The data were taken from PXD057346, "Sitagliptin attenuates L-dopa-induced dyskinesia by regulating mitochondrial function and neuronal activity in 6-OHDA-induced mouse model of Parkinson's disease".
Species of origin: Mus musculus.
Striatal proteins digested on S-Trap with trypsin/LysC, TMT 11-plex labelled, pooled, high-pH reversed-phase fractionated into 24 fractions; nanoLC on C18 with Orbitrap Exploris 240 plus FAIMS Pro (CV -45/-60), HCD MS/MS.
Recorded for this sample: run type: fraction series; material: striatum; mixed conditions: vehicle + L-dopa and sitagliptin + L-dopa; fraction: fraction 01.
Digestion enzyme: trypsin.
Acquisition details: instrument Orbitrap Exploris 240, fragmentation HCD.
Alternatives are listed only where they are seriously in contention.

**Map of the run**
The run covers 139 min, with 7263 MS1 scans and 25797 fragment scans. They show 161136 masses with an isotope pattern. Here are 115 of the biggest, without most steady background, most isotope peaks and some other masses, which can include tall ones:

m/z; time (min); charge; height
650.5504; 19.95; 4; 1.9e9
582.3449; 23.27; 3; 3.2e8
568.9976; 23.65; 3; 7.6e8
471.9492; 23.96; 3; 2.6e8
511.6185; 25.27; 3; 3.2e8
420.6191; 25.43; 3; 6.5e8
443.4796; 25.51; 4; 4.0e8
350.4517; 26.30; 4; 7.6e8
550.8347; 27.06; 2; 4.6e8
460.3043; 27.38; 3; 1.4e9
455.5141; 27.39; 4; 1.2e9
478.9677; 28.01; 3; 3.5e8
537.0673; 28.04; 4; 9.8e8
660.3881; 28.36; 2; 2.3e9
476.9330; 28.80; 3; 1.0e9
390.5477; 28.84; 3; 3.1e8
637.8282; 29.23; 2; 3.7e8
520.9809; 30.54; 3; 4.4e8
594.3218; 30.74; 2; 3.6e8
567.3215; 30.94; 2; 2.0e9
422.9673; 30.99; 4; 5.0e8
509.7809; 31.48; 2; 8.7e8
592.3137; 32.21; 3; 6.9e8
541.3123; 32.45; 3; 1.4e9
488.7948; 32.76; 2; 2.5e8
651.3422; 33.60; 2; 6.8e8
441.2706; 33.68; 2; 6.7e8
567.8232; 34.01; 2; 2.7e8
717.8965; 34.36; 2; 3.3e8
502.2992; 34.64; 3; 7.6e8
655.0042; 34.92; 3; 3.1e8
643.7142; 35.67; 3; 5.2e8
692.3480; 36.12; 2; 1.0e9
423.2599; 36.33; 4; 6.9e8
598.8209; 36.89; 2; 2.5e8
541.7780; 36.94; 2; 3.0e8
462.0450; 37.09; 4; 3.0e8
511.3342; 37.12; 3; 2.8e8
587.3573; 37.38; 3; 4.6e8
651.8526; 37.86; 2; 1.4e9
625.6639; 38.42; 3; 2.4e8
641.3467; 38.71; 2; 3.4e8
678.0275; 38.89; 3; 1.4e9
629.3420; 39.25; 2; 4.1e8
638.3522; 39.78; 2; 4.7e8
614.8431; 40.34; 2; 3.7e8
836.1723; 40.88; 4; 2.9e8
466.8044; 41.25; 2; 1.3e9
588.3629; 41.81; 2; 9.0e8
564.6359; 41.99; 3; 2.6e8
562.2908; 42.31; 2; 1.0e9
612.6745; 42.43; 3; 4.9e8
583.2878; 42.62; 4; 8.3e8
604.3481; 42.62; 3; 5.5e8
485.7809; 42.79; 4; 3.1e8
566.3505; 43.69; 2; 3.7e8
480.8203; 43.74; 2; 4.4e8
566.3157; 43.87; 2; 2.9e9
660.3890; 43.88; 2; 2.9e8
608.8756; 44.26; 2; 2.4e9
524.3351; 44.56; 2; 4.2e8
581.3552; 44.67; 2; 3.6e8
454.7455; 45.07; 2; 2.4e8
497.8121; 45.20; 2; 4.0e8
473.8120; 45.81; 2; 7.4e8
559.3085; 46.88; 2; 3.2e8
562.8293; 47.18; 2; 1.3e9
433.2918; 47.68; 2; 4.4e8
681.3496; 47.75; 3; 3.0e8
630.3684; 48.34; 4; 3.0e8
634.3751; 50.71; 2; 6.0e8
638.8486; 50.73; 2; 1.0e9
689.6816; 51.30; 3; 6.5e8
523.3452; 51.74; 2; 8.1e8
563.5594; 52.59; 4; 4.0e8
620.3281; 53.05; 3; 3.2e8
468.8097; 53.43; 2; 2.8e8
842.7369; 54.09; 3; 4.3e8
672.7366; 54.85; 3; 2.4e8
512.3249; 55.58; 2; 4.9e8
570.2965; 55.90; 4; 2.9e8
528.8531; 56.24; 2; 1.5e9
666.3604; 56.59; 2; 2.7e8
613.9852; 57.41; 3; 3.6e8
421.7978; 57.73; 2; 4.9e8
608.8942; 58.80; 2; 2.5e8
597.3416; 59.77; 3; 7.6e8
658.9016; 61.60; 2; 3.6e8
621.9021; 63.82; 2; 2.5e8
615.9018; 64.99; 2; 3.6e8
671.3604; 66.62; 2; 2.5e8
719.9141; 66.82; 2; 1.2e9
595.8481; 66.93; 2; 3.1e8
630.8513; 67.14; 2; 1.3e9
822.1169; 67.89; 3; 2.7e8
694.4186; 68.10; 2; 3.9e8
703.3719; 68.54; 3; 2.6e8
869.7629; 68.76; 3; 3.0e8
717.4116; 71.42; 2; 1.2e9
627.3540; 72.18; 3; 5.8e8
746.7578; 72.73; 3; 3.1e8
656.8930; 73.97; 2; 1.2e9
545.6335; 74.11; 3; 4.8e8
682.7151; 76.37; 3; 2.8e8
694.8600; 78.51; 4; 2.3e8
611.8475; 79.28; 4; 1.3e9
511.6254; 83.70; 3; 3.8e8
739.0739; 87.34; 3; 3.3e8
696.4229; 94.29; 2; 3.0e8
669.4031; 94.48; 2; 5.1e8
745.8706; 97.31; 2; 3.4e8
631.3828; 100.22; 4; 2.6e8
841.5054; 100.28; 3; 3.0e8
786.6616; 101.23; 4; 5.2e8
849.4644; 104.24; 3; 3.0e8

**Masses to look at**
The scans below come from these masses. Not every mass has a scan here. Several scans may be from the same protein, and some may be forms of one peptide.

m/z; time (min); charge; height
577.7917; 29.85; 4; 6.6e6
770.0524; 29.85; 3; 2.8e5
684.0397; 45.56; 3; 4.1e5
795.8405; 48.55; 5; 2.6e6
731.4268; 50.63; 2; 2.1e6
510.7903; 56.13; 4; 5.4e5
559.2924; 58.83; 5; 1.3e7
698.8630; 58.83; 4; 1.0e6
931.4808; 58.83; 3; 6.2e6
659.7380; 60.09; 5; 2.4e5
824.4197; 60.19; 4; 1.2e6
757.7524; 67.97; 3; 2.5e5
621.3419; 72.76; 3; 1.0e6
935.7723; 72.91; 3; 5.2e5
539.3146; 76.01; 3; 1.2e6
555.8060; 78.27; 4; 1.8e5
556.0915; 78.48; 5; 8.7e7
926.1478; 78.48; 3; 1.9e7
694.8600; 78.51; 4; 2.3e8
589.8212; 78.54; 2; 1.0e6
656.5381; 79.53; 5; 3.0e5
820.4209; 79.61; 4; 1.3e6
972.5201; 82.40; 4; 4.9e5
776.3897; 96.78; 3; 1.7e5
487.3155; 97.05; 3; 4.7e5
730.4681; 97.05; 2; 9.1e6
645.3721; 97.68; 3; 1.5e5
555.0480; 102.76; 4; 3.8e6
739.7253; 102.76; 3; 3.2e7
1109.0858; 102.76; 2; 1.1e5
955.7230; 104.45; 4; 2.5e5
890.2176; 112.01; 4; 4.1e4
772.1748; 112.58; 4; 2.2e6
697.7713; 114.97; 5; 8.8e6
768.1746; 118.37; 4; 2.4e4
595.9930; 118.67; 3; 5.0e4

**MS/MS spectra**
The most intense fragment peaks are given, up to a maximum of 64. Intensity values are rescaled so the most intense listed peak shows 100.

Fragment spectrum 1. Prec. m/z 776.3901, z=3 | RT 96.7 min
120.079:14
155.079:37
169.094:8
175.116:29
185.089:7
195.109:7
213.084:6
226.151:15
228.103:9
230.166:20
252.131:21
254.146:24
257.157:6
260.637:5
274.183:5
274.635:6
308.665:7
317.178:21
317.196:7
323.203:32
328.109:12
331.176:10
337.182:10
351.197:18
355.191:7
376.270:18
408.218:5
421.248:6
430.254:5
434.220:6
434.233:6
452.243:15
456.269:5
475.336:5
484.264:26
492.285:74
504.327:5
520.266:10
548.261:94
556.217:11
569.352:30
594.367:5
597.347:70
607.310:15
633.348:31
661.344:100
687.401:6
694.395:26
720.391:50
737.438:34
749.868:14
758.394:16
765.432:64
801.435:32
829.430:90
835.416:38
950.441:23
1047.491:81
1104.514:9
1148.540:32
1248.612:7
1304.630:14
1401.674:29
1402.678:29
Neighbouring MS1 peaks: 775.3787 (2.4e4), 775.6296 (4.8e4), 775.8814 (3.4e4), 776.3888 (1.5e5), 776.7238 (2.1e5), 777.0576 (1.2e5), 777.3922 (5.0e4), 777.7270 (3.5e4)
First choice: [+229.1629]-GM[+15.9949]NLPAPPGVTPDDLDAFVR
Reliability: secure
Identified fragments: b4 (661.34); b3 (548.26); b6 (829.43); y9 (1047.49); y4 (492.29); b4-CH4SO (597.35); b6-CH4SO (765.43); y6 (720.39); y7 (835.42); internal-PG (155.08); y10 (1148.54); a6 (801.44); a4 (633.35); y13 iso1 (1402.68); y1 (175.12); y13 (1401.67); b3-CH4SO (484.26); b5-CH4SO (694.40); internal-PGV (254.15); y8 (950.44); internal-PPG (252.13); whole tag (230.17); internal-PPGV (351.20); b5 (758.39); internal-PPGVT (452.24); y5 (607.31); y12 (1304.63); immonium F (120.08); y14²⁺ (749.87); internal-PDD (328.11); internal-PDDLD (556.22); a3 (520.27); internal-PA (169.09); internal-PD-CO (185.09); internal-PGVT (355.19); internal-PP (195.11); internal-PD (213.08); y2-NH3 (257.16); y3 (421.25); b2 (434.22); y2 (274.18)

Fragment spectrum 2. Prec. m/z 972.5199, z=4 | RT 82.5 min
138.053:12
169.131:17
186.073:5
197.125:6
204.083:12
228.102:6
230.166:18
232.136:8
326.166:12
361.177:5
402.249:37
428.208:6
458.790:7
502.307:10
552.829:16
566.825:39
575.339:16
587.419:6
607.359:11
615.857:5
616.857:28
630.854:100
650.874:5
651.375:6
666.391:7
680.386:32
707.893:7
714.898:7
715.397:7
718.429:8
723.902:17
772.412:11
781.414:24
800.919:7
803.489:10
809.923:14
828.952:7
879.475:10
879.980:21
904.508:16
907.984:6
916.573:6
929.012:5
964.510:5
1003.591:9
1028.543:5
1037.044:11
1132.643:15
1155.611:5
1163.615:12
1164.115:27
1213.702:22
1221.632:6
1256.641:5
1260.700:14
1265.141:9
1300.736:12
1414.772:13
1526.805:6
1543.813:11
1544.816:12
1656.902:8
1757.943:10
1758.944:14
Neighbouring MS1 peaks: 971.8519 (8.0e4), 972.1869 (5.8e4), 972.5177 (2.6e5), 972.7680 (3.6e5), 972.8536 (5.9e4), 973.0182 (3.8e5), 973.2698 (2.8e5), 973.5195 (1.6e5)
First choice: [+229.1629]-K[+229.1629]TDLSEQVSN[+0.9840]GPVESVTLENSPLVWK[+229.1629]EGR
Reliability: probable
Identified fragments: b7²⁺ (630.85); b6²⁺ (566.83); b3²⁺ (402.25); b8²⁺ (680.39); y19²⁺ iso1 (1164.12); b10²⁺ (781.41); y8 (1213.70); whole tag (230.17); b9²⁺ (723.90); internal-PV-CO (169.13); y5 (904.51); b6 (1132.64); b11²⁺ (809.92); b7 (1260.70); y13 iso1 (1758.94); y10 (1414.77); y11 iso1 (1544.82); y9 (1300.74); y19²⁺ (1163.62); internal-PVE (326.17); y11 (1543.81); y11²⁺ (772.41); y16²⁺ (1037.04); y8²⁺ (607.36); b5²⁺ (502.31); b3 (803.49); y13 (1757.94); y13²⁺ (879.48); y4 (718.43); y12 (1656.90); y2 (232.14); y12²⁺ (828.95); y10²⁺ (707.89); b9-H2O²⁺ iso1 (715.40); b11-H2O²⁺ (800.92); b4²⁺ (458.79); b9-H2O²⁺ (714.90); internal-PV (197.13); y11-NH3 (1526.81); b13²⁺ (907.98); b1 (587.42); y9²⁺ iso1 (651.38); b4 (916.57); y9²⁺ (650.87); y14²⁺ (929.01); y3 (361.18)

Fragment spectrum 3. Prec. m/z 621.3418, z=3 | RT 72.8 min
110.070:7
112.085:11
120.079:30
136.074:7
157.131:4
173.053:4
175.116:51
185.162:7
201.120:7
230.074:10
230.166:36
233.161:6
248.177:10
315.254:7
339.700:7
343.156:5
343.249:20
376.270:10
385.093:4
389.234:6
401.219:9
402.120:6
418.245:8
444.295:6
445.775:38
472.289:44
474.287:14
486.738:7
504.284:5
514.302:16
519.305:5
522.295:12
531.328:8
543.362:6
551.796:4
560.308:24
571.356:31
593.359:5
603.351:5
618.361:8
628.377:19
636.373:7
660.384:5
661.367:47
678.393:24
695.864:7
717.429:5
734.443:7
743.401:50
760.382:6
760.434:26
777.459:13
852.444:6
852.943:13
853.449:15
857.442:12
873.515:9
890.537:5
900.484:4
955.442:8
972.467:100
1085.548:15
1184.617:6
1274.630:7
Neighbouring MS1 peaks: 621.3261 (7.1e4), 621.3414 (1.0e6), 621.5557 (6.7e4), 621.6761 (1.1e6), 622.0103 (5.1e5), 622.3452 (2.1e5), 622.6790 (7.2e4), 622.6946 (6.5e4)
First choice: [+229.1629]-LEVGDNDLVFISRR
Reliability: secure
Identified fragments: b7 (972.47); y1 (175.12); b5 (743.40); y5-NH3 (661.37); b2 (472.29); y7²⁺ (445.78); whole tag (230.17); b3 (571.36); immonium F (120.08); y6-NH3 (760.43); y5 (678.39); y9²⁺ (560.31); b1 (343.25); b4 (628.38); y4-NH3 (514.30); b8 (1085.55); y6 (777.46); b6 (857.44); immonium R-NH3 (112.09); internal-DN (230.07); y3-NH3 (401.22); y7-NH3 (873.52); y3 (418.25); y4 (531.33); b7-NH3 (955.44); y12²⁺ (695.86); a1 (315.25); y5²⁺ (339.70); y11-NH3 (1274.63); internal-IS (201.12); a3 (543.36); a2 (444.30); y6²⁺ (389.23); internal-GDND (402.12); y13²⁺ (760.38); b9 (1184.62); internal-NDL (343.16); y7 (890.54); internal-FISR (504.28); y5-H2O (660.38); internal-GD (173.05); y9-NH3²⁺ (551.80)

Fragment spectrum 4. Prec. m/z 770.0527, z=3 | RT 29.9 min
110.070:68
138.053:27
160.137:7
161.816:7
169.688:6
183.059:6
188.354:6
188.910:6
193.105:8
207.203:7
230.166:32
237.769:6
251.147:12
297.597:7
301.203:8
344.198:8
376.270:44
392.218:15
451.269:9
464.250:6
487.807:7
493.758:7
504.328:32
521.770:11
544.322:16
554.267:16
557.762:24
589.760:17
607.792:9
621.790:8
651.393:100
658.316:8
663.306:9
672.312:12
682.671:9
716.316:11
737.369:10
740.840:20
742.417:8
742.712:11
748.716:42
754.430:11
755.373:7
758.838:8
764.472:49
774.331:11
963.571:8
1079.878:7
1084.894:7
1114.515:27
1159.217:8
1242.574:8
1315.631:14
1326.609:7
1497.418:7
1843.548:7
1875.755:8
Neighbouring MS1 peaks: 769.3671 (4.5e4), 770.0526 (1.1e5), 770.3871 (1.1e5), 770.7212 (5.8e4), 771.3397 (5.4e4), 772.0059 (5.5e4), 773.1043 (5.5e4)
First choice: [+229.1629]-EREQM[+15.9949]GSDQTHLFQK[+229.1629]
Reliability: probable
Identified fragments: y3 (651.39); immonium H (110.07); y4 (764.47); y1 (376.27); precursor-CH4SO³⁺ (748.72); y2 (504.33); whole tag (230.17); b8-CH4SO (1114.52); b8²⁺ (589.76); y5²⁺ (451.27); b9-CH4SO (1242.57); b4-NH3 (755.37)

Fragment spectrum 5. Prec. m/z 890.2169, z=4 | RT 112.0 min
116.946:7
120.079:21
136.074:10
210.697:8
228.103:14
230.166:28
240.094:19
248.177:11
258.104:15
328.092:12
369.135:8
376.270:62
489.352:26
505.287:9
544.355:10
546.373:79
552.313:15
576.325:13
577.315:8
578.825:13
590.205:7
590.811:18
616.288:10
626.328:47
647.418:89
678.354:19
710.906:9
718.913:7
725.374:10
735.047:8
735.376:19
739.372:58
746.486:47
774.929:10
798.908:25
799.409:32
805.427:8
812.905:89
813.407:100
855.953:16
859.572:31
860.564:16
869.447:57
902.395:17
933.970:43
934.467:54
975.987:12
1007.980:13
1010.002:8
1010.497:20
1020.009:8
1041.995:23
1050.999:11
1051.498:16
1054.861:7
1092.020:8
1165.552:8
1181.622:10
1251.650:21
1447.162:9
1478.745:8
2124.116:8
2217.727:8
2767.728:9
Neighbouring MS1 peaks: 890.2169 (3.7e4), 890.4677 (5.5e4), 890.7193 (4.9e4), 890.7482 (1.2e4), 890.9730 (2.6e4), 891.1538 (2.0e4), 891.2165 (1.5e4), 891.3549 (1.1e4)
First choice: [+229.1629]-QFAPIH[+57.0215]AEAPEFIEM[+15.9949]SVEQEILVTGIK[+229.1629]
Reliability: favoured
Identified fragments: b12²⁺ iso1 (813.41); y4 (647.42); b12²⁺ (812.91); y3 (546.37); y1 (376.27); b11²⁺ (739.37); b13²⁺ (869.45); b14²⁺ iso1 (934.47); y5 (746.49); b9²⁺ (626.33); b14²⁺ (933.97); y6 (859.57); whole tag (230.17); y2 (489.35); b16-H2O²⁺ (1042.00); b9 (1251.65); immonium F (120.08); internal-EQ-H2O (240.09); b8²⁺ (590.81); b16²⁺ iso1 (1051.50); internal-EQ (258.10); b3 (576.33); b16²⁺ (1051.00); internal-PEFIE (616.29); b2 (505.29); b17-NH3²⁺ (1092.02)

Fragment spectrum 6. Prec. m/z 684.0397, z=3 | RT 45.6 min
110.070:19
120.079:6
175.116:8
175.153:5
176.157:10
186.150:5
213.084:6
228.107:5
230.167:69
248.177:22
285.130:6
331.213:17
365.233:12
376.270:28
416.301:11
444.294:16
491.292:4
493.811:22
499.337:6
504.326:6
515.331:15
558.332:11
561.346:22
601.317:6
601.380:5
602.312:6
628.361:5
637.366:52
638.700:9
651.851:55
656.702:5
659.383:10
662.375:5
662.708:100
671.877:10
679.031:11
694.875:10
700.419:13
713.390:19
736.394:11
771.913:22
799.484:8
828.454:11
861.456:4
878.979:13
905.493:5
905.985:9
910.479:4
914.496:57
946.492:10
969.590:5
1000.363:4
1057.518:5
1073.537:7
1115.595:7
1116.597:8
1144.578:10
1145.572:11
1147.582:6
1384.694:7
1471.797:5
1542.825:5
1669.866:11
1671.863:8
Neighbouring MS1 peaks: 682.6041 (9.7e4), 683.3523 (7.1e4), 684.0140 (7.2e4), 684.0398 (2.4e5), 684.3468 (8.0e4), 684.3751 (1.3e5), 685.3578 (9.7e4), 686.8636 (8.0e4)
First choice: [+229.1629]-TIAM[+15.9949]DGTEGLVRGQK[+229.1629]
Reliability: secure
Identified fragments: precursor-CH4SO³⁺ (662.71); whole tag (230.17); y10²⁺ (637.37); y1 (376.27); y3 (561.35); y7²⁺ (493.81); b5-CH4SO (713.39); b1 (331.21); b2 (444.29); b3 (515.33); y4-NH3 (700.42); y8²⁺ (558.33); a2 (416.30); y11²⁺ (694.88); y5-NH3 (799.48); y2 (504.33); y13-CH4SO (1542.83); y10-H2O²⁺ (628.36); b9-CH4SO (1057.52); y7-NH3 (969.59)

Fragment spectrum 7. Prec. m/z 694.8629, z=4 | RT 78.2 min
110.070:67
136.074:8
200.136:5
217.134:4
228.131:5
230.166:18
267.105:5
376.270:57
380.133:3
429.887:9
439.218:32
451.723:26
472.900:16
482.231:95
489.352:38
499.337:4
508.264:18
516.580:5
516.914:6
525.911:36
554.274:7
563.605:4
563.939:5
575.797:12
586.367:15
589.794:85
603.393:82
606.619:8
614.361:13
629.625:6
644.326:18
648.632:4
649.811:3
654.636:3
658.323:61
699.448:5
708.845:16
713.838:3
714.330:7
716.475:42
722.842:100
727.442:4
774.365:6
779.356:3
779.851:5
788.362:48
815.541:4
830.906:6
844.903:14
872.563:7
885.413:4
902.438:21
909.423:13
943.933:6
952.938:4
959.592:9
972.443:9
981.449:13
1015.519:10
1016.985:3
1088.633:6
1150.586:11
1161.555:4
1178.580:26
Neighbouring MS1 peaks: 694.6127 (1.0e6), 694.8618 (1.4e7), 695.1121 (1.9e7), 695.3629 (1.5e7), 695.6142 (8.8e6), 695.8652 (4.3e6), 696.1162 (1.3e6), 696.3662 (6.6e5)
First choice: [+229.1629]-TREGNDLYHEMIESGVINLK[+229.1629]
Reliability: secure
Identified fragments: b10²⁺ (722.84); b10³⁺ (482.23); b8²⁺ (589.79); y3 (603.39); immonium H (110.07); b9²⁺ (658.32); y1 (376.27); b11²⁺ (788.36); y4 (716.48); y2 (489.35); b11³⁺ (525.91); b9³⁺ (439.22); b8 (1178.58); b6²⁺ (451.72); b6 (902.44); whole tag (230.17); b7²⁺ (508.26); y3-NH3 (586.37); b12²⁺ (844.90); b15²⁺ (981.45); b13²⁺ (909.42); a8 (1150.59); b7 (1015.52); y7 (959.59); b15-H2O²⁺ (972.44); immonium Y (136.07); b13³⁺ (606.62); b10-NH3²⁺ (714.33); y6 (872.56); b14-H2O²⁺ (943.93); y8 (1088.63); internal-IN (228.13); y4-NH3 (699.45); b12³⁺ iso1 (563.94); internal-IN-CO (200.14); b11-NH3²⁺ (779.85); internal-HE (267.11); b12³⁺ (563.61); b6-NH3 (885.41); y5 (815.54); b8-NH3 (1161.56); b14²⁺ (952.94); b15³⁺ (654.64); b10-H2O²⁺ (713.84); b9-NH3²⁺ (649.81); b11-H2O²⁺ (779.36)

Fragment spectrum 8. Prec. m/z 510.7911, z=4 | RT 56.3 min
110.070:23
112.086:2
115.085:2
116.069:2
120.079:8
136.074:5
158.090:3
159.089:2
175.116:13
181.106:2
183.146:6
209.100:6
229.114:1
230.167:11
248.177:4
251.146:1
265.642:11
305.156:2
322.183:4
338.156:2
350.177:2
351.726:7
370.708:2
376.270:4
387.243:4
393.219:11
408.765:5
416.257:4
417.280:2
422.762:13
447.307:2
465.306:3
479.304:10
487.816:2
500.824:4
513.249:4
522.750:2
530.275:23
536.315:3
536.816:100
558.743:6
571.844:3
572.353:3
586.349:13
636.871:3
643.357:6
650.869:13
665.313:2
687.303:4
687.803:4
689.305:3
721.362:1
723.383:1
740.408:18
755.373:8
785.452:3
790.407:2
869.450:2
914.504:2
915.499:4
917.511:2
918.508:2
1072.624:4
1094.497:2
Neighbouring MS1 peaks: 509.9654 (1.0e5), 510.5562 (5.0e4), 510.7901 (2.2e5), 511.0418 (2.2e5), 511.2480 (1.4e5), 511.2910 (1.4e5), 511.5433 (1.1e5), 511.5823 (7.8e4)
First choice: [+229.1629]-K[+229.1629]N[+0.9840]AALDVEPIHAFR
Reliability: secure
Identified fragments: b6²⁺ (536.82); immonium H (110.07); y4 (530.28); y6 (740.41); y1 (175.12); b8²⁺ (650.87); b4²⁺ (422.76); b7²⁺ (586.35); whole tag (230.17); y3 (393.22); y4²⁺ (265.64); b5²⁺ (479.30); immonium F (120.08); b2²⁺ (351.73); y5 (643.36); internal-HA (209.10); b6 (1072.62); y2 (322.18); y4-NH3 (513.25); b3²⁺ (387.24); y1-NH3 (158.09); immonium R-NH3 (112.09); y7 (869.45); internal-HA-CO (181.11); y6²⁺ (370.71); y2-NH3 (305.16); internal-IH (251.15); y6-NH3 (723.38); internal-LD (229.11)

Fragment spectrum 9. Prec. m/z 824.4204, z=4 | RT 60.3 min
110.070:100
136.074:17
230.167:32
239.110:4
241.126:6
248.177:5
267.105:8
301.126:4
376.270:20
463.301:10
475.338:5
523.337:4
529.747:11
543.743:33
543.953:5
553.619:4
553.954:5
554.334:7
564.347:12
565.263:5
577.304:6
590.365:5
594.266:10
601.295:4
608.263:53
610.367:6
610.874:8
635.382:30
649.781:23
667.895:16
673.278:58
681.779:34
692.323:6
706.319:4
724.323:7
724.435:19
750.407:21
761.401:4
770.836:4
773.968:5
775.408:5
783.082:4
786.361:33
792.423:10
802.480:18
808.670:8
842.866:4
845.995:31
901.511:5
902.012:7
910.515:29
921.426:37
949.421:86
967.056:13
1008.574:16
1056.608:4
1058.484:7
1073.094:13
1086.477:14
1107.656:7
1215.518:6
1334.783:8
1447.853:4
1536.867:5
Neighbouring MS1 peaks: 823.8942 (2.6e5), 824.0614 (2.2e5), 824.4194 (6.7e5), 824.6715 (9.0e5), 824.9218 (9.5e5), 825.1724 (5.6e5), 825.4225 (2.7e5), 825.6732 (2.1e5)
First choice: TREGNDLYHEM[+15.9949]IESGVINLK[+229.1629]DATSK[+229.1629]
Reliability: secure
Identified fragments: immonium H (110.07); b8 (949.42); b6 (673.28); b10²⁺ (608.26); a8 (921.43); b11²⁺ (681.78); b7 (786.36); b9²⁺ (543.74); whole tag (230.17); y12²⁺ (846.00); y4 (635.38); y13²⁺ (910.52); y5 (750.41); y1 (376.27); y9²⁺ (724.44); y11²⁺ (802.48); immonium Y (136.07); y8²⁺ (667.90); b9 (1086.48); y14²⁺ (967.06); y3 (564.35); y2 (463.30); y7²⁺ (610.87); y8 (1334.78); internal-HE (267.11); y6 (1107.66); a9 (1058.48); y13-H2O²⁺ iso1 (902.01); y6²⁺ (554.33); b10 (1215.52); b2-NH3 (241.13); y10²⁺ (773.97); y13-H2O²⁺ (901.51); internal-YH (301.13); internal-HE-CO (239.11); y9 (1447.85)

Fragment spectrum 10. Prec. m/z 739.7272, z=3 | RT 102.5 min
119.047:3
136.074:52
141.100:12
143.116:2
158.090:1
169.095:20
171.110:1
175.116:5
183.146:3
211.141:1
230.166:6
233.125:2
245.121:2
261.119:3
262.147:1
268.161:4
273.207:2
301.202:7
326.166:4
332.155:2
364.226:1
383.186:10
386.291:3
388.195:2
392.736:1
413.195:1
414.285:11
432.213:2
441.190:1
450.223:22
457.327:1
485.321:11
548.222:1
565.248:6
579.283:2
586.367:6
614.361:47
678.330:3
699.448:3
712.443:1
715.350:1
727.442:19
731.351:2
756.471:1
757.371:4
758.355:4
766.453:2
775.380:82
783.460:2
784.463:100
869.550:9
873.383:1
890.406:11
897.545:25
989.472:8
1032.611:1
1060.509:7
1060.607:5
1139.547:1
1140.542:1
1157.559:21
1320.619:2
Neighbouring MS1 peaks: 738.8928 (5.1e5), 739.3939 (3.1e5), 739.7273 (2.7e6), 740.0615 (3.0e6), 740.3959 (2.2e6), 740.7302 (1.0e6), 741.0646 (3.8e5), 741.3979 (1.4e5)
First choice: [+229.1629]-AIAELGIYPAVDPLDSTSR
Reliability: secure
Identified fragments: b6 (784.46); y7 (775.38); immonium Y (136.07); b4 (614.36); b7 (897.55); y4 (450.22); y11 (1157.56); internal-PA (169.10); b5 (727.44); internal-PA-CO (141.10); y8 (890.41); b3 (485.32); b2 (414.29); internal-PAVD (383.19); a7 (869.55); y9 (989.47); b1 (301.20); y10 (1060.51); a4 (586.37); y5 (565.25); whole tag (230.17); b8 (1060.61); y1 (175.12); y7-H2O (757.37); y7-NH3 (758.36); internal-DPL (326.17); internal-PAV (268.16); a5 (699.45); internal-YP (261.12); y6 (678.33); internal-PL-CO (183.15); a2 (386.29); internal-LG-CO (143.12); internal-YPA (332.16); y2-NH3 (245.12); internal-YP-CO (233.13); y7²⁺ (388.20); a1 (273.21); y11²⁺ (579.28); y4-H2O (432.21); b6-H2O (766.45); y12 (1320.62); a8 (1032.61); a6 (756.47); y8-NH3 (873.38); internal-LG (171.11); y11-NH3 (1140.54); internal-DPLD (441.19); internal-PLDS (413.20); y11-H2O (1139.55); y1-NH3 (158.09); y5-NH3 (548.22); internal-PL (211.14); y2 (262.15); a3 (457.33)

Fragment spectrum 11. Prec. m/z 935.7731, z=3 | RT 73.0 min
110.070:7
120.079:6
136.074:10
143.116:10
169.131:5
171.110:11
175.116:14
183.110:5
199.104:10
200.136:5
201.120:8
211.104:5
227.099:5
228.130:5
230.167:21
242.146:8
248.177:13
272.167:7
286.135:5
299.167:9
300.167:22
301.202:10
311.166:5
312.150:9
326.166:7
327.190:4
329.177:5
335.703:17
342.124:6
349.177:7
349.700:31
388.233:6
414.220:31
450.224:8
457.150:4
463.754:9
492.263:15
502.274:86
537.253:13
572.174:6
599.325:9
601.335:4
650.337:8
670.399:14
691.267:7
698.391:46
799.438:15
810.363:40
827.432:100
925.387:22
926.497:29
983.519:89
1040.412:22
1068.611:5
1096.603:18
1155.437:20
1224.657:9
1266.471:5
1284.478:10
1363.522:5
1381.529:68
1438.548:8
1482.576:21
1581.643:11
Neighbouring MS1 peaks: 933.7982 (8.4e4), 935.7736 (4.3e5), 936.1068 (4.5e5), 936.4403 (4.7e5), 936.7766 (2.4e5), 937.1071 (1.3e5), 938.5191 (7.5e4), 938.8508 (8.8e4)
First choice: [+229.1629]-ASNPVEVGIQVTPEDDDC[+57.0215]LSTSSR
Reliability: secure
Identified fragments: b6 (827.43); b8 (983.52); b3 (502.27); y12 (1381.53); b5 (698.39); y7 (810.36); b7 (926.50); y8 (925.39); y9 (1040.41); whole tag (230.17); y13 (1482.58); y10 (1155.44); b9 (1096.60); a6 (799.44); a5 (670.40); y1 (175.12); y5 (537.25); internal-GI (171.11); y14 (1581.64); internal-GI-CO (143.12); y11 (1284.48); b1 (301.20); internal-TP (199.10); b4 (599.33); b10 (1224.66); internal-GIQ (299.17); y4 (450.22); y6 (650.34); internal-VT (201.12); internal-IQ (242.15); internal-PVE (326.17); y3 (349.18); y12²⁺ (691.27); b2 (388.23); internal-PED (342.12); internal-PEDDD (572.17); internal-QV-CO (200.14); y11-H2O (1266.47); internal-PE (227.10); a9 (1068.61); y12-H2O (1363.52); internal-QVT (329.18); internal-NPV (311.17); internal-VT-H2O (183.11); internal-EVG (286.14); internal-QV (228.13); internal-PEDD (457.15)

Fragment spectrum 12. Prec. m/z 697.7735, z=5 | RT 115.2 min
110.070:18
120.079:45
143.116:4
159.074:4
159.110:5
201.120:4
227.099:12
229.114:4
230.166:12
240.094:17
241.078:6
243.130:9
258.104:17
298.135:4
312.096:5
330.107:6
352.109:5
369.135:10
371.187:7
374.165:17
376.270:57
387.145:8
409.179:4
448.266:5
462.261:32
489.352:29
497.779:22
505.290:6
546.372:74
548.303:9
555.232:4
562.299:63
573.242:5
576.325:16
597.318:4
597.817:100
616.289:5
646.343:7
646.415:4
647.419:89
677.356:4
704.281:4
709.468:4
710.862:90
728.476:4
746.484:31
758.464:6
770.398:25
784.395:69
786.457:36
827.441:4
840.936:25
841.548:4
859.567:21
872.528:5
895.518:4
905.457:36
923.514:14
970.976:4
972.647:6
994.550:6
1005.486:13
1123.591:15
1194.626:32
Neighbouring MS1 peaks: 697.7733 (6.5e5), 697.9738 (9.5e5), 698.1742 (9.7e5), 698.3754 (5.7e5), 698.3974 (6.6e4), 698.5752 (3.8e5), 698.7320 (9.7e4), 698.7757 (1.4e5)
First choice: [+229.1629]-QFAPIHAEAPEFIEMSVEQEILVTGIK[+229.1629]
Reliability: secure
Identified fragments: b9²⁺ (597.82); b11²⁺ (710.86); y4 (647.42); y3 (546.37); b12²⁺ (784.40); b8²⁺ (562.30); y1 (376.27); immonium F (120.08); b5 (786.46); b14²⁺ (905.46); b9 (1194.63); b6²⁺ (462.26); y5 (746.48); y2 (489.35); b13²⁺ (840.94); b7²⁺ (497.78); y6 (859.57); immonium H (110.07); internal-EQ (258.10); internal-PEF (374.17); internal-EQ-H2O (240.09); b3 (576.33); b8 (1123.59); b6 (923.51); b16-H2O²⁺ (1005.49); whole tag (230.17); internal-PE (227.10); internal-EQE-H2O (369.14); internal-IE (243.13); internal-EQE (387.15); b10²⁺ (646.34); internal-QEI (371.19); b7 (994.55); y7 (972.65); a5 (758.46); b2 (505.29); internal-PEFIE (616.29); internal-VT (201.12); y5-H2O (728.48); internal-VE (229.11); b15²⁺ (970.98); internal-EAP (298.14); a6 (895.52); internal-TG (159.07); internal-HAEA (409.18)

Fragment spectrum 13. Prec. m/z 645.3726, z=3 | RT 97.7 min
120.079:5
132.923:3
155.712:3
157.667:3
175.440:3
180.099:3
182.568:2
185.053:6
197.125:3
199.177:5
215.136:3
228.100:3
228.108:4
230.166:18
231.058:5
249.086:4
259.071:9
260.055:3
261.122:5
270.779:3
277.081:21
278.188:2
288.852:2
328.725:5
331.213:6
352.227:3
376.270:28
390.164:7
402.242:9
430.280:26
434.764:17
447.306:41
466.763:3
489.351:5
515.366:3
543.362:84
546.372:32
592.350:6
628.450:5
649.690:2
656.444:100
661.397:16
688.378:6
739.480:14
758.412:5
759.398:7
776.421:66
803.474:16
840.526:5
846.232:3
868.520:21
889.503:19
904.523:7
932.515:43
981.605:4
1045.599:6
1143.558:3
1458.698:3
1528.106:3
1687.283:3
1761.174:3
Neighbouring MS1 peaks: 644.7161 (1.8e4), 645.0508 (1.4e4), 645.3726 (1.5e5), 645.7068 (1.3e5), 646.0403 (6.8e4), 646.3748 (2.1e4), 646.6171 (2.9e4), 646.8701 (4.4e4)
First choice: [+229.1629]-TVLIM[+15.9949]ELIN[+0.9840]N[+0.9840]VAK[+229.1629]
Reliability: secure
Identified fragments: b4 (656.44); b3 (543.36); y5 (776.42); b6 (932.52); y2 (447.31); y3 (546.37); y1 (376.27); b2 (430.28); internal-M[+15.9949]E (277.08); b6-CH4SO (868.52); y6 (889.50); whole tag (230.17); b5 (803.47); y4 (661.40); b5-CH4SO (739.48); internal-M[+15.9949]E-H2O (259.07); a6 (904.52); y5-NH3 (759.40); internal-IM[+15.9949]E (390.16); b7 (1045.60); b1 (331.21); a4 (628.45); internal-IM[+15.9949] (261.12); internal-N[+0.9840]N[+0.9840] (231.06); b7-CH4SO (981.61); internal-M[+15.9949]E-CO (249.09); a3 (515.37)

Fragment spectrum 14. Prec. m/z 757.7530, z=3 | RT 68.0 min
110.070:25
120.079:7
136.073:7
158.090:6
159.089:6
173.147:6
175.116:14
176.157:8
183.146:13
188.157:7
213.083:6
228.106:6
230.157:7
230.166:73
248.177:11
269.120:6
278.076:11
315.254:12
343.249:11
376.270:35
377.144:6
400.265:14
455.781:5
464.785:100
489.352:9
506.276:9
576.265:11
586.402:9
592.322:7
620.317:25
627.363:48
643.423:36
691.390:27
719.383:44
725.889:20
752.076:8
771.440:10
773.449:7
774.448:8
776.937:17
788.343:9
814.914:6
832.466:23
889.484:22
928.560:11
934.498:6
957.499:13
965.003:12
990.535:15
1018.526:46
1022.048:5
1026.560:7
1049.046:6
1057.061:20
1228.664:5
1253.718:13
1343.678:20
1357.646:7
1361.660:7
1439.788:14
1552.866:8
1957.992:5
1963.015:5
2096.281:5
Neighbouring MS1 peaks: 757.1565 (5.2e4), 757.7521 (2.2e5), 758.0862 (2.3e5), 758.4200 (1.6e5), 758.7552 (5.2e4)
First choice: [+229.1629]-IM[+31.9898]NVIGEPIDERGPIK[+229.1629]
Reliability: probable
Identified fragments: y6²⁺ (464.79); whole tag (230.17); y9²⁺ (627.36); b7 (1018.53); b4 (719.38); y4 (643.42); y1 (376.27); a4 (691.39); b3 (620.32); b5 (832.47); b6 (889.48); b10 (1343.68); y12²⁺ (776.94); a7 (990.54); y5²⁺ (400.27); y11 (1439.79); y9 (1253.72); a1 (315.25); y15²⁺ (965.00); internal-M[+31.9898]N (278.08); b1 (343.25); y6 (928.56); y3 (586.40); y2 (489.35); b2 (506.28); precursor-NH3³⁺ (752.08); y12 (1552.87); a3 (592.32); y7-NH3 (1026.56); internal-M[+31.9898]NV (377.14); b12²⁺ (814.91); y6-H2O²⁺ (455.78); b9 (1228.66)

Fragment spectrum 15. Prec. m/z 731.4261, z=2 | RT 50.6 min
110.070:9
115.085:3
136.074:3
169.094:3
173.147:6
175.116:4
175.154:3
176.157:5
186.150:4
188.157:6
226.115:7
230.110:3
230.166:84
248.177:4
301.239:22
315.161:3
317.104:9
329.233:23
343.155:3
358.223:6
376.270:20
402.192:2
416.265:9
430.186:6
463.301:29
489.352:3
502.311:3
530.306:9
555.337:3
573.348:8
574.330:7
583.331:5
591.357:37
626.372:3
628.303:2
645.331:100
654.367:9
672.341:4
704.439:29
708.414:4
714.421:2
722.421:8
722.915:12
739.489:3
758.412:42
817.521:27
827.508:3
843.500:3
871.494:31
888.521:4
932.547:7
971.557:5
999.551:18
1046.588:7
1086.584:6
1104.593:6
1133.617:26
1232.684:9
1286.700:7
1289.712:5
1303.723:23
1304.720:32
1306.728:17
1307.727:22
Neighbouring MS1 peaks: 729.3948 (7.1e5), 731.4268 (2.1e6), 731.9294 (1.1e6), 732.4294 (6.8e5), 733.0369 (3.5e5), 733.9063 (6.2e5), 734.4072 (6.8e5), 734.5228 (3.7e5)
First choice: [+229.1629]-VSNDIIQSK[+229.1629]
Reliability: secure
Identified fragments: b4 (645.33); whole tag (230.17); b5 (758.41); y3 (591.36); b6 (871.49); y2 (463.30); y4 (704.44); y5 (817.52); y8 (1133.62); b1 (329.23); a1 (301.24); y1 (376.27); b7 (999.55); precursor-NH3²⁺ (722.92); b2 (416.27); b3 (530.31); internal-SND (317.10); precursor-H2O²⁺ (722.42); y3-H2O (573.35); y7 (1046.59); y3-NH3 (574.33); y6 (932.55); internal-SNDI (430.19); b8 (1086.58); a7 (971.56); a6 (843.50); a3 (502.31); internal-NDI (343.16); b4-NH3 (628.30)

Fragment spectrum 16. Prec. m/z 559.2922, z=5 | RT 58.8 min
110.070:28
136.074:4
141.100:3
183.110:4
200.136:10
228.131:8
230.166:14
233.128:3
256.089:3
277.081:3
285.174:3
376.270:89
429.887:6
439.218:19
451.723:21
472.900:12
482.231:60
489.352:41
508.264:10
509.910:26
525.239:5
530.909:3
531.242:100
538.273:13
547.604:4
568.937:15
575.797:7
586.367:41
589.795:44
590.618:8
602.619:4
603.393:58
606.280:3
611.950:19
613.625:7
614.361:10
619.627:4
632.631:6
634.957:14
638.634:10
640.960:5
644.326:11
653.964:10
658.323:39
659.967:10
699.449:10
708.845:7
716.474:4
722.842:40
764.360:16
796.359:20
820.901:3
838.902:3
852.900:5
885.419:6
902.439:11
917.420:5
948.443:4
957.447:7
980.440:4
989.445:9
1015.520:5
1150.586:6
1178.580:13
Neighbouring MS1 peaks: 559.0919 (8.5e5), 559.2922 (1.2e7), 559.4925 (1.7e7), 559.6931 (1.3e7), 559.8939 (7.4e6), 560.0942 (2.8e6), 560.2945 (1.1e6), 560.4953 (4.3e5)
Relative to scan 7, this peptide measures about 16.00 Da heavier. Shared peaks include that scan's b9²⁺, b9³⁺, b10²⁺, b10³⁺, y1, y2, y3 and y4. Moved by the same mass, divided by the ion's charge: scan 7's b11²⁺ to 796.36, b11³⁺ to 531.24, b12²⁺ to 852.90, b12³⁺ to 568.94, b13²⁺ to 917.42.
First choice: [+229.1629]-TREGNDLYHEM[+15.9949]IESGVINLK[+229.1629]
Reliability: secure
Identified fragments: b11³⁺ (531.24); y1 (376.27); b10³⁺ (482.23); y3 (603.39); b8²⁺ (589.80); y3-NH3 (586.37); y2 (489.35); b10²⁺ (722.84); b9²⁺ (658.32); immonium H (110.07); b6²⁺ (451.72); b11²⁺ (796.36); b13³⁺ (611.95); b9³⁺ (439.22); b12³⁺ (568.94); whole tag (230.17); b8 (1178.58); b6 (902.44); y4-NH3 (699.45); internal-IN-CO (200.14); b15³⁺ (659.97); b7²⁺ (508.26); b15²⁺ (989.45); internal-IN (228.13); b6-NH3 (885.42); a8 (1150.59); b14³⁺ (640.96); b13²⁺ (917.42); b7 (1015.52); b12²⁺ (852.90); b15-H2O²⁺ (980.44); immonium Y (136.07); y4 (716.47); internal-EM[+15.9949] (277.08)

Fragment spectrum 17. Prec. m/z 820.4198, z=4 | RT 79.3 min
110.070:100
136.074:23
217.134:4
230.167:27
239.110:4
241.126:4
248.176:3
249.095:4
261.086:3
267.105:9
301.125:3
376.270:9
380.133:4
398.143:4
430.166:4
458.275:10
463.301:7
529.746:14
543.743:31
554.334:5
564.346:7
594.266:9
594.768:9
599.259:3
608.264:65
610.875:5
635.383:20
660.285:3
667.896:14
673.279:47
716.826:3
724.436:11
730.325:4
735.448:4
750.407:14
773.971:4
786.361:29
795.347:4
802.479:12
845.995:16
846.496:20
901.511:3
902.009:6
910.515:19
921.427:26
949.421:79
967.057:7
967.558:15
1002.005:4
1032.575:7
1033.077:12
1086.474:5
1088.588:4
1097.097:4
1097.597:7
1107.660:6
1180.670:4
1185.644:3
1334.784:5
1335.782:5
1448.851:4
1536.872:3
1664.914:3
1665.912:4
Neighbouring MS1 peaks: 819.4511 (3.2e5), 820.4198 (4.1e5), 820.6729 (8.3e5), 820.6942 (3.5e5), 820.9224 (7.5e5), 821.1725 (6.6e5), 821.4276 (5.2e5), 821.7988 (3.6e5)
Relative to scan 9, this peptide measures about 16.00 Da lighter. Recurring here: that scan's y8, y8²⁺, y9²⁺, y10²⁺, y11²⁺, y12²⁺, y13²⁺ and y14²⁺.
First choice: TREGNDLYHEMIESGVINLK[+229.1629]DATSK[+229.1629]
Reliability: secure
Identified fragments: immonium H (110.07); b8 (949.42); b10²⁺ (608.26); b6 (673.28); b9²⁺ (543.74); b7 (786.36); whole tag (230.17); a8 (921.43); immonium Y (136.07); y4 (635.38); y12²⁺ iso1 (846.50); y13²⁺ (910.52); y12²⁺ (846.00); y14²⁺ iso1 (967.56); y5 (750.41); y8²⁺ (667.90); y15²⁺ iso1 (1033.08); y11²⁺ (802.48); y9²⁺ (724.44); internal-HE (267.11); y1 (376.27); y3 (564.35); y2 (463.30); y14²⁺ (967.06); y16²⁺ iso1 (1097.60); y15²⁺ (1032.58); y6 (1107.66); y13-NH3²⁺ (902.01); y8 iso1 (1335.78); y8 (1334.78); y7²⁺ (610.88); b9 (1086.47); y6²⁺ (554.33); y16-NH3²⁺ (1088.59); y10²⁺ (773.97); internal-HE-CO (239.11); internal-HE-H2O (249.10); y16²⁺ (1097.10); internal-YHE (430.17); b2-NH3 (241.13); internal-HEM (398.14); b12²⁺ (730.33); internal-HEM-H2O (380.13); internal-EM (261.09); internal-YH (301.13); y13-H2O²⁺ (901.51); b10-H2O²⁺ (599.26)

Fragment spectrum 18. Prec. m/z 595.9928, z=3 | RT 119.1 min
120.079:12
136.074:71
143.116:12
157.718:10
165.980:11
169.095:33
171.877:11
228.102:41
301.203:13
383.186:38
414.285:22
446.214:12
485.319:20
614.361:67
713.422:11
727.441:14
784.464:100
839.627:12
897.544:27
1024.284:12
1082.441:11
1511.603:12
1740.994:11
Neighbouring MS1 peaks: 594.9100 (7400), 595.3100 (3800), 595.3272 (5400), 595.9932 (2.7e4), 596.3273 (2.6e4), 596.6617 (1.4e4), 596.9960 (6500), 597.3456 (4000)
Relative to scan 10, the neutral mass is about 431.20 Da lighter. Shared peaks include scan 10's b1, b2, b3, b4, b5, b6 and b7.
First choice: [+229.1629]-AIAELGIYPAVDPLD
Reliability: secure
Identified fragments: b6 (784.46); immonium Y (136.07); b4 (614.36); internal-PAVD (383.19); internal-PA (169.10); b7 (897.54); b2 (414.29); b3 (485.32); b5 (727.44); b1 (301.20)

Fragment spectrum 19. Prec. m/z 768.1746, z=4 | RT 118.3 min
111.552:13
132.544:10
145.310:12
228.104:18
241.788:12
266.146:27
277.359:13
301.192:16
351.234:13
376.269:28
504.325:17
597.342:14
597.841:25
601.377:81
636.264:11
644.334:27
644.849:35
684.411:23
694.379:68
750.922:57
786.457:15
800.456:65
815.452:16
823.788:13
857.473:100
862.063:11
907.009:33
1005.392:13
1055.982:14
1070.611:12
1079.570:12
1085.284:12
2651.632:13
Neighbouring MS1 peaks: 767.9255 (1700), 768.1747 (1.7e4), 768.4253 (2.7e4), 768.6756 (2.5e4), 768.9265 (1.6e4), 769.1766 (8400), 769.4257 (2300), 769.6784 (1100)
First choice: [+229.1629]-GEIDFRDIIVIVNVPPAIM[+15.9949]MPQK[+229.1629]
Reliability: uncertain
Competing matches: [+229.1629]-GEIDFRDIIVIVNVPPAIMM[+15.9949]PQK[+229.1629] (outside chance)
Too few site-determining ions to place the modification firmly.
Identified fragments for the first candidate: b13²⁺ (857.47); y3 (601.38); b10²⁺ (694.38); b12²⁺ (800.46); b11²⁺ (750.92); b9²⁺ (644.85); b14²⁺ (907.01); y1 (376.27); internal-PPA (266.15); b4 (644.33); y2 (504.33); y5-CH4SO (815.45); y3²⁺ (301.19)

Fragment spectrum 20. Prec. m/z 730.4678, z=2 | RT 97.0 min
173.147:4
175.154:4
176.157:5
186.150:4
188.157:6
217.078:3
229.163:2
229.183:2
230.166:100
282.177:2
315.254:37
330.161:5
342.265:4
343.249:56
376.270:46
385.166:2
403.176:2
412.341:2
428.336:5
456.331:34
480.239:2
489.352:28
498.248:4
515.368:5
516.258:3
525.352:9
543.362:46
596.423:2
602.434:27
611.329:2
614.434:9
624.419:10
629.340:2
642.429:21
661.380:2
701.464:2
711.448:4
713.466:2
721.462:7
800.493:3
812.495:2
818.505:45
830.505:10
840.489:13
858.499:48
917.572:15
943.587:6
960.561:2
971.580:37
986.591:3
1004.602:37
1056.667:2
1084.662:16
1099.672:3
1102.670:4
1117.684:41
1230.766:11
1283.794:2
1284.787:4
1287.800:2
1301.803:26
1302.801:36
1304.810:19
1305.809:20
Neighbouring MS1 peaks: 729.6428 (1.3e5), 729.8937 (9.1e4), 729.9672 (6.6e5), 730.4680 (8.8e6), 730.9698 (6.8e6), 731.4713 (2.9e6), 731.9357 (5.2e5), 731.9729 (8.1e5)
First choice: [+229.1629]-ILSVSELLK[+229.1629]
Reliability: secure
Identified fragments: whole tag (230.17); b1 (343.25); b6 (858.50); y1 (376.27); b3 (543.36); y5 (818.51); y8 (1117.68); a1 (315.25); b7 (971.58); y7 (1004.60); b2 (456.33); y2 (489.35); y3 (602.43); b4 (642.43); b8 (1084.66); y6 (917.57); b6-H2O (840.49); a6 (830.51); b4-H2O (624.42); b3-H2O (525.35); a4 (614.43); precursor-H2O²⁺ (721.46); a7 (943.59); a3 (515.37); a2 (428.34); internal-SEL (330.16); b5-H2O (711.45); y7-H2O (986.59); y8-H2O (1099.67); y5-H2O (800.49); internal-SE (217.08); internal-SVSE (403.18); y4-H2O (713.47); a8 (1056.67)

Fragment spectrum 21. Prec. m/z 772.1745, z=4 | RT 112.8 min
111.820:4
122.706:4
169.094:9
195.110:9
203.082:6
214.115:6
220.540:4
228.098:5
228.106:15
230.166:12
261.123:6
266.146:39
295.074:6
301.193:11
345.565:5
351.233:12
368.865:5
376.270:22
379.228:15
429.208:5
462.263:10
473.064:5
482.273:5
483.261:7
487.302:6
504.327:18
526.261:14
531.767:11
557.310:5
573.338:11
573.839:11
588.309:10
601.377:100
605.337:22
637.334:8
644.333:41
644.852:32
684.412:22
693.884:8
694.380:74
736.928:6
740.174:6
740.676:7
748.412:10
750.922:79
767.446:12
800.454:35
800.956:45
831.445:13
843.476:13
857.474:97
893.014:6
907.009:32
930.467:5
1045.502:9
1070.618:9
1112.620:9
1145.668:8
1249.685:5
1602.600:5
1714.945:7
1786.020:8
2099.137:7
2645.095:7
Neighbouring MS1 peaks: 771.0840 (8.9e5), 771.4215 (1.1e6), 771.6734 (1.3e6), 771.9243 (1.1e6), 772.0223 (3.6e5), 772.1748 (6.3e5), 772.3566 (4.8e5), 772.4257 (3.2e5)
First choice: [+229.1629]-GEIDFRDIIVIVNVPPAIM[+15.9949]M[+15.9949]PQK[+229.1629]
Reliability: secure
Identified fragments: y3 (601.38); b13²⁺ (857.47); b11²⁺ (750.92); b10²⁺ (694.38); b12²⁺ iso1 (800.96); b4 (644.33); internal-PPA (266.15); b12²⁺ (800.45); b9²⁺ (644.85); b14²⁺ (907.01); y4-CH4SO (684.41); y1 (376.27); y9-CH4SO²⁺ (605.34); y2 (504.33); internal-PPAI (379.23); internal-PPAIM[+15.9949] (526.26); y5-CH4SO (831.45); whole tag (230.17); b7²⁺ (531.77); y3²⁺ (301.19); y4 (748.41); b8²⁺ (588.31); y8-CH4SO (1112.62); internal-PA (169.09); b7-NH3 (1045.50); internal-PP (195.11); y9²⁺ (637.33); internal-M[+15.9949]M[+15.9949] (295.07); internal-VN (214.12); y2-NH3 (487.30); internal-IM[+15.9949] (261.12); b6-NH3 (930.47); internal-PAIM[+15.9949] (429.21)

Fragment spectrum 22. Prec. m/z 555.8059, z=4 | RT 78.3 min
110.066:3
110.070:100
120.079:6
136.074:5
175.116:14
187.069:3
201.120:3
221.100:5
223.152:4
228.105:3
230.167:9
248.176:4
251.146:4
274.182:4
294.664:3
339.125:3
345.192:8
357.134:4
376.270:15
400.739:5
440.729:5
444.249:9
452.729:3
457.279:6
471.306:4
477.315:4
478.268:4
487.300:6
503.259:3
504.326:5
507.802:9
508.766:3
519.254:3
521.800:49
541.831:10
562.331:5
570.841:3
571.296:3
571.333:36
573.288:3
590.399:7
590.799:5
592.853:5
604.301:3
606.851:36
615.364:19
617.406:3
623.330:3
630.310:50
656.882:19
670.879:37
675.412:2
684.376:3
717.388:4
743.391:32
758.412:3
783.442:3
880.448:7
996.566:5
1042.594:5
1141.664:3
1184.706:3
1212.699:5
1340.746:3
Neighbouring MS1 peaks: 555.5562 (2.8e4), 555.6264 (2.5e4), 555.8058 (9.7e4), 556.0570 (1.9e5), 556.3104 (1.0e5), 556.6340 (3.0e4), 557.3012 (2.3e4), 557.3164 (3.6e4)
First choice: [+229.1629]-DSRLVLEVAQHLGES[-18.0106]TVR
Reliability: uncertain
Competing matches: [+229.1629]-DSRLVLEVAQHLGEST[-18.0106]VR (uncertain)
Too few site-determining ions to place the modification firmly.
Identified fragments for the first candidate: immonium H (110.07); y6 (630.31); b7²⁺ (521.80); b10²⁺ (670.88); b9²⁺ (606.85); b8²⁺ (571.33); y7 (743.39); y1 (175.12); whole tag (230.17); y4 (444.25); b1 (345.19); y8 (880.45); b6²⁺ (457.28); b9 (1212.70); b5²⁺ (400.74); b7 (1042.59); b8-H2O²⁺ (562.33); y8²⁺ (440.73); y2 (274.18); internal-GES[-18.0106]T (357.13); internal-HL (251.15); internal-HL-CO (223.15); internal-GE (187.07); b8 (1141.66); b5-NH3 (783.44); a9 (1184.71); y5 (573.29); b3-NH3 (571.30); b10 (1340.75); b3²⁺ (294.66); b4-NH3 (684.38); internal-TV (201.12)

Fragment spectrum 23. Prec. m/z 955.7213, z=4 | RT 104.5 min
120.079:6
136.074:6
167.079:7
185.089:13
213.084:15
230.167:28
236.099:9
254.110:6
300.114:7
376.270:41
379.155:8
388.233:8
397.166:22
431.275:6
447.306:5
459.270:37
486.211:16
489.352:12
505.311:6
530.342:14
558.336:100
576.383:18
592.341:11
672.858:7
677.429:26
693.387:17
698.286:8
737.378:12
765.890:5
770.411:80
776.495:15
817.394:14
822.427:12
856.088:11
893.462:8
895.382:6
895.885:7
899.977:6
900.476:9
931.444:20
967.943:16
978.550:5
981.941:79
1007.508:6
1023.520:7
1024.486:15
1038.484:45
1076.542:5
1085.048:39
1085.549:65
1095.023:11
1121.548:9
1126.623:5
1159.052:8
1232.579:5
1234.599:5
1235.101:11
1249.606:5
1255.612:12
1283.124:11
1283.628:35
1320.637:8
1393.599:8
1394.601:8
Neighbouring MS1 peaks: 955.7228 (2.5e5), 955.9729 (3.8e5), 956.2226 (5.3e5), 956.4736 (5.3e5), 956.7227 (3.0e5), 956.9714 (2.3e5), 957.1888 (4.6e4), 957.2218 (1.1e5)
First choice: [+229.1629]-ASAVPDPSSVDPPSDPSADRIC[+57.0215]LMFSDVTSLK[+229.1629]
Reliability: probable
Identified fragments: b4 (558.34); b6 (770.41); y17²⁺ iso1 (1085.55); y1 (376.27); y17²⁺ (1085.05); b3 (459.27); whole tag (230.17); y4 (677.43); internal-PDPS (397.17); y3 (576.38); internal-PSSVD (486.21); y5 (776.50); internal-PD (213.08); a4 (530.34); internal-PS (185.09); b11 (1255.61); y2 (489.35); y21²⁺ (1283.12); y20²⁺ iso1 (1235.10); y13²⁺ iso1 (900.48); b2 (388.23); internal-DPS (300.11); b9-H2O (1023.52); internal-PS-H2O (167.08); a3 (431.28); immonium F (120.08); y13²⁺ (899.98); y17-NH3²⁺ (1076.54); y7 (978.55); y20²⁺ (1234.60)

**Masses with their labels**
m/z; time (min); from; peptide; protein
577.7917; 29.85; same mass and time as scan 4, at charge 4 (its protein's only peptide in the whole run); [+229.1629]-EREQM[+15.9949]GSDQTHLFQK[+229.1629]; Avl9 (rests on one peptide)
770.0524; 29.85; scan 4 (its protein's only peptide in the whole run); [+229.1629]-EREQM[+15.9949]GSDQTHLFQK[+229.1629]; Avl9 (rests on one peptide)
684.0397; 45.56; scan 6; [+229.1629]-TIAM[+15.9949]DGTEGLVRGQK[+229.1629]; Atp5f1b
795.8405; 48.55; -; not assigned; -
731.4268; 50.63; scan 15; [+229.1629]-VSNDIIQSK[+229.1629]; Ncam2
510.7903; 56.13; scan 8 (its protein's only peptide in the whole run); [+229.1629]-K[+229.1629]N[+0.9840]AALDVEPIHAFR; Strn4 (rests on one peptide)
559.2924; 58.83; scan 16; [+229.1629]-TREGNDLYHEM[+15.9949]IESGVINLK[+229.1629]; Atp5f1b
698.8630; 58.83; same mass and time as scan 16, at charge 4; [+229.1629]-TREGNDLYHEM[+15.9949]IESGVINLK[+229.1629]; Atp5f1b
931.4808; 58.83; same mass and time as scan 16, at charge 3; [+229.1629]-TREGNDLYHEM[+15.9949]IESGVINLK[+229.1629]; Atp5f1b
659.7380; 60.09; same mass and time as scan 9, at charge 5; TREGNDLYHEM[+15.9949]IESGVINLK[+229.1629]DATSK[+229.1629]; Atp5f1b
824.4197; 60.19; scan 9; TREGNDLYHEM[+15.9949]IESGVINLK[+229.1629]DATSK[+229.1629]; Atp5f1b
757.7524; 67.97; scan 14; [+229.1629]-IM[+31.9898]NVIGEPIDERGPIK[+229.1629]; Atp5f1b
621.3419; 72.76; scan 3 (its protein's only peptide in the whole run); [+229.1629]-LEVGDNDLVFISRR; Lingo3 (rests on one peptide)
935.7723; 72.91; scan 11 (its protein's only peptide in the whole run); [+229.1629]-ASNPVEVGIQVTPEDDDC[+57.0215]LSTSSR; Bcl11a (rests on one peptide)
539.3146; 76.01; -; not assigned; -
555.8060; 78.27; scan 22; [+229.1629]-DSRLVLEVAQHLGES[-18.0106]TVR (site uncertain); Atp5f1b
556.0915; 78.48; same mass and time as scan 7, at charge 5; [+229.1629]-TREGNDLYHEMIESGVINLK[+229.1629]; Atp5f1b
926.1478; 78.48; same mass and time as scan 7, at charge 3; [+229.1629]-TREGNDLYHEMIESGVINLK[+229.1629]; Atp5f1b
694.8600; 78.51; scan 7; [+229.1629]-TREGNDLYHEMIESGVINLK[+229.1629]; Atp5f1b
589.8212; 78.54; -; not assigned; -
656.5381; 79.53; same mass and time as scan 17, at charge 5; TREGNDLYHEMIESGVINLK[+229.1629]DATSK[+229.1629]; Atp5f1b
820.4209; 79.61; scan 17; TREGNDLYHEMIESGVINLK[+229.1629]DATSK[+229.1629]; Atp5f1b
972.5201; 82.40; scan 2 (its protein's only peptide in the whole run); [+229.1629]-K[+229.1629]TDLSEQVSN[+0.9840]GPVESVTLENSPLVWK[+229.1629]EGR; Strn4 (rests on one peptide)
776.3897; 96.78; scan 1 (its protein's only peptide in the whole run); [+229.1629]-GM[+15.9949]NLPAPPGVTPDDLDAFVR; Cc2d1b (rests on one peptide)
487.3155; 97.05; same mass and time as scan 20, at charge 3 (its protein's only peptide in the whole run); [+229.1629]-ILSVSELLK[+229.1629]; Nbas (rests on one peptide)
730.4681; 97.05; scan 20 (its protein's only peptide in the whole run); [+229.1629]-ILSVSELLK[+229.1629]; Nbas (rests on one peptide)
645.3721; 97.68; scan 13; [+229.1629]-TVLIM[+15.9949]ELIN[+0.9840]N[+0.9840]VAK[+229.1629]; Atp5f1b
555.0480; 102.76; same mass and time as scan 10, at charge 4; [+229.1629]-AIAELGIYPAVDPLDSTSR; Atp5f1b
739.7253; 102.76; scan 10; [+229.1629]-AIAELGIYPAVDPLDSTSR; Atp5f1b
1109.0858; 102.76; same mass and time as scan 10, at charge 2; [+229.1629]-AIAELGIYPAVDPLDSTSR; Atp5f1b
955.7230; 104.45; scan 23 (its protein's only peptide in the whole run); [+229.1629]-ASAVPDPSSVDPPSDPSADRIC[+57.0215]LMFSDVTSLK[+229.1629]; Amer2 (rests on one peptide)
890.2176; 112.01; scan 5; [+229.1629]-QFAPIH[+57.0215]AEAPEFIEM[+15.9949]SVEQEILVTGIK[+229.1629] (uncertain); Atp5f1b, if the peptide is right
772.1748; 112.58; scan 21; [+229.1629]-GEIDFRDIIVIVNVPPAIM[+15.9949]M[+15.9949]PQK[+229.1629]; Ncam2
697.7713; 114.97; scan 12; [+229.1629]-QFAPIHAEAPEFIEMSVEQEILVTGIK[+229.1629]; Atp5f1b
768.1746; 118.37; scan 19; [+229.1629]-GEIDFRDIIVIVNVPPAIM[+15.9949]MPQK[+229.1629] (site uncertain); Ncam2
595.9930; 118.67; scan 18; [+229.1629]-AIAELGIYPAVDPLD; Atp5f1b

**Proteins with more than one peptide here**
- Scans 2 and 8: 2 peptides of Striatin-4 (Strn4, P58404). These scans cover residues 147-175 and 482-495 of its 760 residues.
- Scans 6, 7, 9, 10, 12, 13, 14, 16, 17, 18 and 22: 9 peptides of ATP synthase F(1) complex catalytic subunit beta, mitochondrial (Atp5f1b, P56480). These scans cover residues 92-124, 144-159, 162-188, 213-225, 240-264 and 388-406 of its 529 residues. Scan 5 may belong here too.
- Scans 15, 19 and 21: 2 peptides of Neural cell adhesion molecule 2 (Ncam2, O35136). These scans cover residues 194-216 and 823-831 of its 837 residues.